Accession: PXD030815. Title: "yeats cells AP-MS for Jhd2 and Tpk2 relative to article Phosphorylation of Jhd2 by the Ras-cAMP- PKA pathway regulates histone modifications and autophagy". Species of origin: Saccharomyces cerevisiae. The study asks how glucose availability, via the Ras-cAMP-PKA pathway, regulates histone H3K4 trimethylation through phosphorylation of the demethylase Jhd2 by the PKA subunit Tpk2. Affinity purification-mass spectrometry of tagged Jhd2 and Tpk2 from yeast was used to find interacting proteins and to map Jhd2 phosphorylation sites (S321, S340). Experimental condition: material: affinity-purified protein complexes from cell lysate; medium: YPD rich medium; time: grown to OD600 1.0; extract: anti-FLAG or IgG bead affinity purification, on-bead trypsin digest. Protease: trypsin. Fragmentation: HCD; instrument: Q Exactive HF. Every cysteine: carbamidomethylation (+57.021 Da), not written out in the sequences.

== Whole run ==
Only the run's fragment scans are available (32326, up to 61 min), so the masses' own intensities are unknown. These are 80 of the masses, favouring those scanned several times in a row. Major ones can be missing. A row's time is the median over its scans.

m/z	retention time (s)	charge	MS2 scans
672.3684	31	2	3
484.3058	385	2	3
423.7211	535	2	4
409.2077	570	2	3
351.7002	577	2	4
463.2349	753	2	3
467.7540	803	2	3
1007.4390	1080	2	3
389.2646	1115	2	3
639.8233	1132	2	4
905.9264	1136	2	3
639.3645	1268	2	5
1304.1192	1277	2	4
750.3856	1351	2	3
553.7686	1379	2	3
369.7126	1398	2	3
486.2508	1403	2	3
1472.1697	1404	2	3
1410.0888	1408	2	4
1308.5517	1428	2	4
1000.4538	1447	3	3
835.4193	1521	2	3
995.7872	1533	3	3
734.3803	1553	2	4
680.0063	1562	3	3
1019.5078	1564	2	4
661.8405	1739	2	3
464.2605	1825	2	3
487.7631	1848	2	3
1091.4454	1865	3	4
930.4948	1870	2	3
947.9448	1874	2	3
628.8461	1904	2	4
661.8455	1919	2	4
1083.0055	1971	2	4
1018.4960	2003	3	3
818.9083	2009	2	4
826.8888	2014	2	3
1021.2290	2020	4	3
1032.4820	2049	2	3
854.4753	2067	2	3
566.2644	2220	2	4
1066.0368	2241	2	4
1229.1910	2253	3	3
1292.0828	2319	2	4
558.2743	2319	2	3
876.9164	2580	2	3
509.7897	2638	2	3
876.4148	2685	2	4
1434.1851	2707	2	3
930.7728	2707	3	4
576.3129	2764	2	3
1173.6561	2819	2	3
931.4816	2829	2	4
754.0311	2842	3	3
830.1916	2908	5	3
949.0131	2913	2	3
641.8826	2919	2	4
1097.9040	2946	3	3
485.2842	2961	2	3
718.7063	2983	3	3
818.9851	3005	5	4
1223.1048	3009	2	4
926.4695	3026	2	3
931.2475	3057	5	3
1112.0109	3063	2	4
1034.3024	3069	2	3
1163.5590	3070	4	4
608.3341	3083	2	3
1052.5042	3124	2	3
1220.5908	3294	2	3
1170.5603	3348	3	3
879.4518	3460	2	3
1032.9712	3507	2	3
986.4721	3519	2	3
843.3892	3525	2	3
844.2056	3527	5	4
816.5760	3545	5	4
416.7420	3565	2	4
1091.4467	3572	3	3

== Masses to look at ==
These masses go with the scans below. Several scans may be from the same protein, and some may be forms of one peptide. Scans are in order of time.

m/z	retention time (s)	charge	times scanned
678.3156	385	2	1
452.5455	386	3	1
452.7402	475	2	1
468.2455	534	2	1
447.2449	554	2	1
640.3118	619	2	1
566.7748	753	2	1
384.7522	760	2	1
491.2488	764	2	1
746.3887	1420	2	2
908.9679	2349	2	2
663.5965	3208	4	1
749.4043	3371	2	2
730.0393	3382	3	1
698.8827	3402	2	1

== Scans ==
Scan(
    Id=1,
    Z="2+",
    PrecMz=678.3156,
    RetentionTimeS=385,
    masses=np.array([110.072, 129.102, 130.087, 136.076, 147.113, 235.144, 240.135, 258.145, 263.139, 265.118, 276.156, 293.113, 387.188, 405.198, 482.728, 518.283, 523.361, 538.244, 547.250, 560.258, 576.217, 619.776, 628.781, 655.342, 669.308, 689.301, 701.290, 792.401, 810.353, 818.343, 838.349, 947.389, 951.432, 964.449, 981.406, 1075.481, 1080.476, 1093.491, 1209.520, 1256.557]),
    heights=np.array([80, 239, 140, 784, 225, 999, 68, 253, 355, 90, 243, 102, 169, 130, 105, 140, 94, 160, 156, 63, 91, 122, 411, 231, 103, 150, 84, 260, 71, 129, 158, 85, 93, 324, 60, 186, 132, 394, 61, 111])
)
Match: VYEGDHHIEEK, 0.99
Protein: Ribosome-associated complex subunit SSZ1 (SSZ1, P38788)
Ions assigned: a2 at 235.144; immonium Y at 136.076; y10^2 at 628.781; y9 at 1093.491; b2 at 263.139; y8 at 964.449; y6 at 792.401; y2-H2O at 258.145; y2 at 276.156; y1-H2O at 129.102; y5 at 655.342; y1 at 147.113; y9-H2O at 1075.481; y3-H2O at 387.188; y9-H2O^2 at 538.244; b7 at 838.349; y9^2 at 547.250; y1-NH3 at 130.087; y4 at 518.283; b9 at 1080.476; y3 at 405.198; y10-H2O^2 at 619.776; y10 at 1256.557; y8^2 at 482.728; parent-H2O^2 at 669.308; internal YE at 293.113; b8 at 951.432; internal YE-CO at 265.118; b6 at 701.290; immonium H at 110.072; a7 at 810.353; b10 at 1209.520

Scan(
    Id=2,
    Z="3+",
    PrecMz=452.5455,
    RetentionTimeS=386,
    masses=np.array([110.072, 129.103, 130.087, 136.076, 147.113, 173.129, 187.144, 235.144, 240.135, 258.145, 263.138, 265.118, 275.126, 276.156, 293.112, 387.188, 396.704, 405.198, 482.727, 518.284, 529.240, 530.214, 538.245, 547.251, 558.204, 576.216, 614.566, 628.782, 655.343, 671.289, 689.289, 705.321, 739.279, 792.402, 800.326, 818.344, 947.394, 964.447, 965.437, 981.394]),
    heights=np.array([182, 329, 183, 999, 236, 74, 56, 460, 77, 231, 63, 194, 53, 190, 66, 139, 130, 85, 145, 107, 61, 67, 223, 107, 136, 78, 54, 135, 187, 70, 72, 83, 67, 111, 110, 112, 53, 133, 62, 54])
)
Same neutral mass as scan 1, in a different charge state and at about the same time. The peaks in common include scan 1's y3, y4, y5, y6, y8, y8^2, y9^2 and y10^2.
Match: VYEGDHHIEEK, 0.99
Protein: Ribosome-associated complex subunit SSZ1 (SSZ1, P38788)
Ions assigned: immonium Y at 136.076; a2 at 235.144; y1-H2O at 129.103; y1 at 147.113; y2-H2O at 258.145; y9-H2O^2 at 538.245; internal YE-CO at 265.118; y2 at 276.156; y5 at 655.343; y1-NH3 at 130.087; immonium H at 110.072; y8^2 at 482.727; y3-H2O at 387.188; y10^2 at 628.782; y8 at 964.447; y6^2 at 396.704; y6 at 792.402; y4 at 518.284; y9^2 at 547.251; y3 at 405.198; internal YE at 293.112; b2 at 263.138; internal HH at 275.126

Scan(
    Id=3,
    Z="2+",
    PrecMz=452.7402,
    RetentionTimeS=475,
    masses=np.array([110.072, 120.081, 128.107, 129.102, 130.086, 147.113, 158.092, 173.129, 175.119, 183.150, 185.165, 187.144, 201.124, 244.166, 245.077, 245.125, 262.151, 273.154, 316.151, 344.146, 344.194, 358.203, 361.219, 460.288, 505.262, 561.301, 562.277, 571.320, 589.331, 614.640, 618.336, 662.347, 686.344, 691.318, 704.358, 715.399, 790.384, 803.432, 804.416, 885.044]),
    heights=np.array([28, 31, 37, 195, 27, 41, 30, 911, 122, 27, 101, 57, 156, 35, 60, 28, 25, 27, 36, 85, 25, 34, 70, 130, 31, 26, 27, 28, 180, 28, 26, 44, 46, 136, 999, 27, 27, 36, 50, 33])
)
Match: TVDEVVSR, 0.99
Protein: Ribosome-associated complex subunit SSZ1 (SSZ1, P38788)
Ions assigned: y6 at 704.358; a2 at 173.129; y5 at 589.331; b2 at 201.124; y4 at 460.288; y1 at 175.119; internal VDE at 344.146; y3 at 361.219; internal DE at 245.077; y6-H2O at 686.344; y7 at 803.432; b3 at 316.151; y1-NH3 at 158.092; y2-NH3 at 245.125; y5-H2O at 571.320; y2 at 262.151; y3-NH3 at 344.194

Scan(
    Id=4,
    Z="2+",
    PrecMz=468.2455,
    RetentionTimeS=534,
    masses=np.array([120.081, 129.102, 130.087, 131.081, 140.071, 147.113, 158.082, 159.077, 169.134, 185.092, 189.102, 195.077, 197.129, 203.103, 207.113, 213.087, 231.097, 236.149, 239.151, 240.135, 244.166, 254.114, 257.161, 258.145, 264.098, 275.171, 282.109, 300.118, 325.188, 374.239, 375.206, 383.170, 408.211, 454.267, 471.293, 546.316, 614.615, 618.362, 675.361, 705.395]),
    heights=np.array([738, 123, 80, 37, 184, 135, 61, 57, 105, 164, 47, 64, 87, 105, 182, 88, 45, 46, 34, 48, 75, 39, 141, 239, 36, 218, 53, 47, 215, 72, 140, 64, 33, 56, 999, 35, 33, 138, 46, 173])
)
Match: ETSFPVQK, 0.99
Protein: Ribosome-associated complex subunit SSZ1 (SSZ1, P38788)
Ions assigned: y4 at 471.293; immonium F at 120.081; y2-NH3 at 258.145; y2 at 275.171; internal PVQ at 325.188; y6 at 705.395; y2-H2O at 257.161; y5 at 618.362; y1 at 147.113; y1-H2O at 129.102; internal PV-CO at 169.134; a2 at 203.103; b2-H2O at 213.087; internal PV at 197.129; y1-NH3 at 130.087; y3 at 374.239; y4-NH3 at 454.267; b3-H2O at 300.118; y4^2 at 236.149; b2 at 231.097

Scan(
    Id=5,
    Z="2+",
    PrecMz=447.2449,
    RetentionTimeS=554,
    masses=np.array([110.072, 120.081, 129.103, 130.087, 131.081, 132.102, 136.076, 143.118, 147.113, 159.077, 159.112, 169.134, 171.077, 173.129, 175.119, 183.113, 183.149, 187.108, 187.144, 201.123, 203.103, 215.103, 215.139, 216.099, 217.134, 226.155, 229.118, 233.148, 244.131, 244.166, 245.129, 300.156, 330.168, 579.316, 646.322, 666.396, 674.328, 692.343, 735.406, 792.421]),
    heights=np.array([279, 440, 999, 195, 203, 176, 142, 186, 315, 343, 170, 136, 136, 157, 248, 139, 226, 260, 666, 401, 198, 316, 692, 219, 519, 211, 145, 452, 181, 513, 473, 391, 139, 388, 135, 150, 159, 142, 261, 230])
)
Match: TGGVSFTPK, 0.90
Protein: Ribosome-associated complex subunit SSZ1 (SSZ1, P38788)
Ions assigned: y1-H2O at 129.103; y2 at 244.166; immonium F at 120.081; y5 at 579.316; b2 at 159.077; y1 at 147.113; y7 at 735.406; y8 at 792.421; b3 at 216.099; y2-H2O at 226.155; a2 at 131.081; y1-NH3 at 130.087; internal GVS at 244.131

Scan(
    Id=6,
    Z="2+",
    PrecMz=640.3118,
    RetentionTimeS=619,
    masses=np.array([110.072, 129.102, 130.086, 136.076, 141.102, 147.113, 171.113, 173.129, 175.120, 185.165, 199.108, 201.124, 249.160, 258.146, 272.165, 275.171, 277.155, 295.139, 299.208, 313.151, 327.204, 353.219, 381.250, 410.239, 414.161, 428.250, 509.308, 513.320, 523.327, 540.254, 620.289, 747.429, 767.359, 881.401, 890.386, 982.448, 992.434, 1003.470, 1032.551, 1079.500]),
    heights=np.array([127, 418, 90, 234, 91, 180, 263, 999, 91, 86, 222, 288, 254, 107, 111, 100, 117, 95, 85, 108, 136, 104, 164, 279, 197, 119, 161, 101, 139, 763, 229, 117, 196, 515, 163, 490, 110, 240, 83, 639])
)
Match: TVPTNFSEEQK, 0.99
Protein: Ribosome-associated complex subunit SSZ1 (SSZ1, P38788)
Ions assigned: a2 at 173.129; y9^2 at 540.254; y9 at 1079.500; y7 at 881.401; y8 at 982.448; y1-H2O at 129.102; b2 at 201.124; internal PT-CO at 171.113; y5 at 620.289; internal PT at 199.108; y6 at 767.359; y1 at 147.113; internal PTN at 313.151; y2-NH3 at 258.146; y2 at 275.171; internal PTN-H2O at 295.139; y1-NH3 at 130.086

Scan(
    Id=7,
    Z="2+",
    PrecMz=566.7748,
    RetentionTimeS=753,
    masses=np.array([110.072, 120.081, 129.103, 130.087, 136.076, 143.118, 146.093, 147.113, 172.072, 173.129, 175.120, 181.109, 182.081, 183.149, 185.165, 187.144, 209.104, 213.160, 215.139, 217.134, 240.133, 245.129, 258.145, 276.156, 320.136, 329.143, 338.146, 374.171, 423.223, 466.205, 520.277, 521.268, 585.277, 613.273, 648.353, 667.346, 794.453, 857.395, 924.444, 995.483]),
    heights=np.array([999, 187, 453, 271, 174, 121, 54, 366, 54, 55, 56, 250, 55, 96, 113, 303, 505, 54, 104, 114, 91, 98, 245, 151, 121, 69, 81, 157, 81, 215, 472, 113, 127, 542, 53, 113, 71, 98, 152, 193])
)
Match: HAEQFPFEK, 0.99
Protein: Ribosome-associated complex subunit SSZ1 (SSZ1, P38788)
Ions assigned: immonium H at 110.072; b5 at 613.273; b2 at 209.104; y4 at 520.277; y1-H2O at 129.103; y1 at 147.113; y1-NH3 at 130.087; a2 at 181.109; y2-H2O at 258.145; b4 at 466.205; y8 at 995.483; immonium F at 120.081; internal PFE at 374.171; y7 at 924.444; y2 at 276.156; a5 at 585.277; b3-H2O at 320.136; internal FP-CO at 217.134; y5 at 667.346; internal FP at 245.129; b7 at 857.395; b3 at 338.146; y3 at 423.223

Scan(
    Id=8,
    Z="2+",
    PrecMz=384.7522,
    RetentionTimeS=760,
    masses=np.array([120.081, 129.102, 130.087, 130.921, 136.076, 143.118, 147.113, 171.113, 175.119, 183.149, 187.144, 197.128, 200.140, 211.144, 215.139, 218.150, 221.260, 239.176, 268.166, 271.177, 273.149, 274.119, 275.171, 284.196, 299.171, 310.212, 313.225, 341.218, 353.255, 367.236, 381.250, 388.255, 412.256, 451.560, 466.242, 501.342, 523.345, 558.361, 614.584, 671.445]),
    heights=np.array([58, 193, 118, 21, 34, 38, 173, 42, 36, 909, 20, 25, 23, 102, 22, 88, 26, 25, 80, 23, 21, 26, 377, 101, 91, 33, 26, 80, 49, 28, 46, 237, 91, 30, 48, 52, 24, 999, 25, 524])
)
Match: PIGLIGAK, 0.99
Protein: Ribosome-associated complex subunit SSZ1 (SSZ1, P38788)
Ions assigned: y6 at 558.361; a2 at 183.149; y7 at 671.445; y3 at 275.171; y4 at 388.255; y1-H2O at 129.102; y1 at 147.113; y1-NH3 at 130.087; b2 at 211.144; internal IGL at 284.196; y2 at 218.150; b3 at 268.166; internal GLIG at 341.218; y5 at 501.342; a4 at 353.255; b4 at 381.250; internal IG at 171.113; internal IG-CO at 143.118; y2-H2O at 200.140

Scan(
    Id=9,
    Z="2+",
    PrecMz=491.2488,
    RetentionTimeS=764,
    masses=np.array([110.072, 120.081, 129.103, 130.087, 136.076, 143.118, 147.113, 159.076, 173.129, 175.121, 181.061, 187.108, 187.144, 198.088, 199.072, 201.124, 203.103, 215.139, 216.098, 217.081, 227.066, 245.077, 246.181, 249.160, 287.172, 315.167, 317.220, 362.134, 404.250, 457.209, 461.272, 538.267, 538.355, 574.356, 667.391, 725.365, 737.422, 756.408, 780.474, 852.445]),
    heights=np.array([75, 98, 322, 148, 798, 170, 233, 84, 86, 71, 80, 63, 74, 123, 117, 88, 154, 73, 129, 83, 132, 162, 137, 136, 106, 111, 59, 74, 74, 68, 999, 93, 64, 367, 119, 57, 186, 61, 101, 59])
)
Match: EDYIGSAVK, 0.99
Protein: Ribosome-associated complex subunit SSZ1 (SSZ1, P38788)
Ions assigned: y5 at 461.272; immonium Y at 136.076; y6 at 574.356; y1-H2O at 129.103; y1 at 147.113; y7 at 737.422; b2 at 245.077; y1-NH3 at 130.087; y2 at 246.181; b2-H2O at 227.066; internal GSA at 216.098; internal GSA-H2O at 198.088; internal GSAV at 315.167; internal SA at 159.076; a2 at 217.081; y4 at 404.250; y3 at 317.220; y8 at 852.445

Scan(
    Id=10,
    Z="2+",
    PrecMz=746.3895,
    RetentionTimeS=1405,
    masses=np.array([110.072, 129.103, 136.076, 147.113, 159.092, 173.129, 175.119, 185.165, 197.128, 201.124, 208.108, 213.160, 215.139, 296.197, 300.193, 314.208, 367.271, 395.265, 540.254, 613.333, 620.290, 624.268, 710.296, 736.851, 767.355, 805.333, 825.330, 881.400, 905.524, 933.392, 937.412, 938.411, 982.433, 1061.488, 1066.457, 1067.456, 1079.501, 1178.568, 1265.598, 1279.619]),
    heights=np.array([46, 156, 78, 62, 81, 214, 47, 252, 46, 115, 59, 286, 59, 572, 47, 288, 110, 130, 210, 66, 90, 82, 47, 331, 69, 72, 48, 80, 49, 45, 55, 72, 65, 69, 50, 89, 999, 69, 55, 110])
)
Relative to scan 6, the neutral mass is about 212.16 Da heavier. The peaks in common include scan 6's y1, y5, y6, y7, y9 and y9^2.
Match: VLTVPTNFSEEQK, 0.99
Protein: Ribosome-associated complex subunit SSZ1 (SSZ1, P38788)
Ions assigned: y9 at 1079.501; b3-H2O at 296.197; b3 at 314.208; b2 at 213.160; a2 at 185.165; internal TV-CO at 173.129; y9^2 at 540.254; y1-H2O at 129.103; b4-H2O at 395.265; internal TV at 201.124; y11 at 1279.619; y5 at 620.290; y7 at 881.400; y6 at 767.355; y10 at 1178.568; y9-H2O at 1061.488; y1 at 147.113; internal LT at 215.139; internal VP at 197.128

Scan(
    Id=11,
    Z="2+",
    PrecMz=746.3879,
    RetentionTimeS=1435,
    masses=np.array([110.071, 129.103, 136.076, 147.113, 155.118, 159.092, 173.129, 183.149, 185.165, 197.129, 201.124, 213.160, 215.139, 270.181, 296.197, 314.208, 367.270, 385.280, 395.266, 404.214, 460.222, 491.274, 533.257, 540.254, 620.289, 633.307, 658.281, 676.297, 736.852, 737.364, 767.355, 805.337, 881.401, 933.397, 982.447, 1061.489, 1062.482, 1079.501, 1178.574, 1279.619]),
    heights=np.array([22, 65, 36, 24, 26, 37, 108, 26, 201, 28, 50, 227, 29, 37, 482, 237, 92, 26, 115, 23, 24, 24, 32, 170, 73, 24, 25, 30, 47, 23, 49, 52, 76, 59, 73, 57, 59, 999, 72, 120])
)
Same precursor as scan 10. The peaks in common include scan 10's y1, y5, y6, y7, y9, y9^2, y10 and y11.
Match: VLTVPTNFSEEQK, 0.99
Protein: Ribosome-associated complex subunit SSZ1 (SSZ1, P38788)
Ions assigned: y9 at 1079.501; b3-H2O at 296.197; b3 at 314.208; b2 at 213.160; a2 at 185.165; y9^2 at 540.254; y11 at 1279.619; b4-H2O at 395.266; internal TV-CO at 173.129; y7 at 881.401; y5 at 620.289; y8 at 982.447; y10 at 1178.574; y1-H2O at 129.103; y9-NH3 at 1062.482; y9-H2O at 1061.489; internal TV at 201.124; y6 at 767.355; y4 at 533.257; internal PTNFSE at 676.297; internal LT at 215.139; internal VP at 197.129; internal PTNF at 460.222; y1 at 147.113; y3 at 404.214

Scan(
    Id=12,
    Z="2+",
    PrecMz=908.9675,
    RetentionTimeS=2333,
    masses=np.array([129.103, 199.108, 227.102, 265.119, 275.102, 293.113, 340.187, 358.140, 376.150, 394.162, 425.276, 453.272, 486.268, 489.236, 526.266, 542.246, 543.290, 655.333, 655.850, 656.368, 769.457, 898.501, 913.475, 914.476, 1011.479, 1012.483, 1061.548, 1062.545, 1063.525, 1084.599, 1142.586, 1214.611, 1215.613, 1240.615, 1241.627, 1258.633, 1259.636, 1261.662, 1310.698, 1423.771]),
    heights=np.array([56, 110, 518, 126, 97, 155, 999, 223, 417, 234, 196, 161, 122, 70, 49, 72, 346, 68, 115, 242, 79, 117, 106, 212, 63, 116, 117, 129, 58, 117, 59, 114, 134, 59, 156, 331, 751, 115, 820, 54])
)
Match: EYTLPESVEILGPQNK, 0.99
Protein: Ribosome-associated complex subunit SSZ1 (SSZ1, P38788)
Ions assigned: internal LPE at 340.187; y12 at 1310.698; b3-H2O at 376.150; y5 at 543.290; y6 at 656.368; b3 at 394.162; b2 at 293.113; a2 at 265.119; y4 at 486.268; y10 at 1084.599; y8 at 898.501; y12^2 at 655.850; b2-H2O at 275.102; y7 at 769.457; internal PESVE at 542.246; b4-H2O at 489.236; internal PESVEI at 655.333; y1-H2O at 129.103; y13 at 1423.771; y5-NH3 at 526.266

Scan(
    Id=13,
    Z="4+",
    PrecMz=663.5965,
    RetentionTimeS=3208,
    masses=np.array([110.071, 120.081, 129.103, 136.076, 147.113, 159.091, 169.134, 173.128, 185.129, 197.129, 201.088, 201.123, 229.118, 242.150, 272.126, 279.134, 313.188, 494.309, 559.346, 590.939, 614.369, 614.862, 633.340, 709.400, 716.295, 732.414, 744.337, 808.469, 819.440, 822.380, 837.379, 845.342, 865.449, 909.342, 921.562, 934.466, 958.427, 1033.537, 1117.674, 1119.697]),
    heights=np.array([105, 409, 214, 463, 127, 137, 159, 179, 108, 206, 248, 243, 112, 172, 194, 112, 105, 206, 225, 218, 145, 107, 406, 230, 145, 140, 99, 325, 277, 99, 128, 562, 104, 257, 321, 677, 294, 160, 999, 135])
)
Match: ISDYDADELAEALQPVIVNTPHLK, 0.90
Protein: Ribosome-associated complex subunit SSZ1 (SSZ1, P38788)
Ions assigned: y10 at 1117.674; immonium Y at 136.076; y7 at 808.469; y8 at 921.562; b8 at 909.342; internal AE at 201.088; b2 at 201.123; y6 at 709.400; y10^2 at 559.346; y1-H2O at 129.103; y4 at 494.309; internal PV at 197.129; internal AEA at 272.126; a2 at 173.128; internal LQ at 242.150; internal PV-CO at 169.134; y11-H2O^2 at 614.369; y1 at 147.113; internal LA at 185.129; y11-NH3^2 at 614.862; internal ALQ at 313.188; immonium H at 110.071

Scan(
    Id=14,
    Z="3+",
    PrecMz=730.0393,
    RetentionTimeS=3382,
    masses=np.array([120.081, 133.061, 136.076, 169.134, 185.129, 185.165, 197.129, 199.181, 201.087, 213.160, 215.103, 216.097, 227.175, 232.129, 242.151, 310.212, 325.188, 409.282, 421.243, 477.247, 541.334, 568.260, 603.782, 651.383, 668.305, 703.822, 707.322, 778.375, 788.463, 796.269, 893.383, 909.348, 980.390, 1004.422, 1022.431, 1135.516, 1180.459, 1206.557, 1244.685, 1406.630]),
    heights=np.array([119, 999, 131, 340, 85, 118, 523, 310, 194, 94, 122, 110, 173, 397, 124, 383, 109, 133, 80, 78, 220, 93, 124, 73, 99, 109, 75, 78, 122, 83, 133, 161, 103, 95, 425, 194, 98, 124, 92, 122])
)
Match: LISDYDADELAEALQPVIVN, 0.99
Protein: Ribosome-associated complex subunit SSZ1 (SSZ1, P38788)
Ions assigned: y1 at 133.061; internal PV at 197.129; b9 at 1022.431; y2 at 232.129; internal PVI at 310.212; internal PV-CO at 169.134; a2 at 199.181; y5 at 541.334; b10 at 1135.516; internal AE at 201.087; b2 at 227.175; internal PVIV at 409.282; b8 at 893.383; immonium Y at 136.076; internal LQ at 242.151; b11 at 1206.557; y2-NH3 at 215.103; b13 at 1406.630; internal VI-CO at 185.165; internal QPV at 325.188; b9-H2O at 1004.422; internal VI at 213.160; internal LA at 185.129; b6 at 707.322

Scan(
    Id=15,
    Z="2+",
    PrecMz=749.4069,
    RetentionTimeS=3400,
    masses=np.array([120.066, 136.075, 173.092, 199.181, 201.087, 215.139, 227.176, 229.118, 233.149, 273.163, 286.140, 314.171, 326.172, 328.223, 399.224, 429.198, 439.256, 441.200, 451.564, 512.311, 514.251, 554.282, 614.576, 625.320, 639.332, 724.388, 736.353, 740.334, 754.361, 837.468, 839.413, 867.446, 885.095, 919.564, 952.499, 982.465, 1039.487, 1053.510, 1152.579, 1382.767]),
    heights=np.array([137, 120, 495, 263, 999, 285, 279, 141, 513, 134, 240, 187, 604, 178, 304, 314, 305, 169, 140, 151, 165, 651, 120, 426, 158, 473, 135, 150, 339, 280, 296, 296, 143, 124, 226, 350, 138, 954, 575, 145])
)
Match: AELDPLDIDAVLLT, 0.99
Protein: Ribosome-associated complex subunit SSZ1 (SSZ1, P38788)
Ions assigned: b2 at 201.087; b10 at 1053.510; internal PLDID at 554.282; internal LDP at 326.172; b11 at 1152.579; y2 at 233.149; a2 at 173.092; internal PLDIDA at 625.320; b9 at 982.465; b7 at 754.361; b4 at 429.198; internal LDPL at 439.256; internal IDAV at 399.224; b8 at 867.446; y2-H2O at 215.139; internal LL at 227.176; internal LL-CO at 199.181; internal DAV at 286.140; b3 at 314.171; y3-H2O at 328.223; internal DPLD at 441.200; b6 at 639.332; internal LD at 229.118; y1 at 120.066; b7-H2O at 736.353

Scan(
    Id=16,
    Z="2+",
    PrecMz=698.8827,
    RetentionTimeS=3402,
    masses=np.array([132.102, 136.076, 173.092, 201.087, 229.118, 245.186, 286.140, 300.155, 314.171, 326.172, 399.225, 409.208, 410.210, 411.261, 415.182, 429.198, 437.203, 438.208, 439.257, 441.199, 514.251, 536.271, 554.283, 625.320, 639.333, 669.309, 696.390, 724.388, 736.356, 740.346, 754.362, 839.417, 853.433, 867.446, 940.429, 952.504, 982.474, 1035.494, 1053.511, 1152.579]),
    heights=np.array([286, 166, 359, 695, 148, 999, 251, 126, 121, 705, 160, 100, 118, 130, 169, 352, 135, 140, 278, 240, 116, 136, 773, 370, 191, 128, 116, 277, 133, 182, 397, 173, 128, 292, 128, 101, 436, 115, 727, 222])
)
Relative to scan 15, this peptide measures about 101.05 Da lighter. Recurring here: scan 15's b3, b4, b6, b7, b8, b9, b10 and b11. Shifted by that mass: scan 15's y2 to 132.102 (y1 here).
Match: AELDPLDIDAVLL, 0.99
Protein: Ribosome-associated complex subunit SSZ1 (SSZ1, P38788)
Ions assigned: y2 at 245.186; internal PLDID at 554.283; b10 at 1053.511; internal LDP at 326.172; b2 at 201.087; b9 at 982.474; b7 at 754.362; internal PLDIDA at 625.320; a2 at 173.092; b4 at 429.198; b8 at 867.446; y1 at 132.102; internal LDPL at 439.257; internal DAV at 286.140; internal DPLD at 441.199; b11 at 1152.579; b6 at 639.333; internal DIDA at 415.182; internal IDAV at 399.225; internal LD at 229.118; b7-H2O at 736.356; internal IDA at 300.155; b3 at 314.171; b10-H2O at 1035.494

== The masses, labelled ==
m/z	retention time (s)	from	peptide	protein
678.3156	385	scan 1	VYEGDHHIEEK	SSZ1
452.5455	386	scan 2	VYEGDHHIEEK	SSZ1
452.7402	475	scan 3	TVDEVVSR	SSZ1
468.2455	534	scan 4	ETSFPVQK	SSZ1
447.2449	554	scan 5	TGGVSFTPK	SSZ1
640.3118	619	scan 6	TVPTNFSEEQK	SSZ1
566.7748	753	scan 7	HAEQFPFEK	SSZ1
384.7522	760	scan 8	PIGLIGAK	SSZ1
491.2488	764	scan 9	EDYIGSAVK	SSZ1
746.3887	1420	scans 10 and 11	VLTVPTNFSEEQK	SSZ1
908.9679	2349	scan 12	EYTLPESVEILGPQNK	SSZ1
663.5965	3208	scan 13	ISDYDADELAEALQPVIVNTPHLK	SSZ1
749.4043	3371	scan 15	AELDPLDIDAVLLT	SSZ1
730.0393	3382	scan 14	LISDYDADELAEALQPVIVN	SSZ1
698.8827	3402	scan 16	AELDPLDIDAVLL	SSZ1

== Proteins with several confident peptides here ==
- Scans 1, 2, 3, 4, 5, 6, 7, 8, 9, 10, 11, 12, 13, 14, 15 and 16: 14 peptides of Ribosome-associated complex subunit SSZ1 (SSZ1, P38788). These scans cover residues 114-121, 131-139, 142-154, 182-190, 323-344, 350-365, 385-409, 411-418, 428-435 and 450-460 of its 538 residues.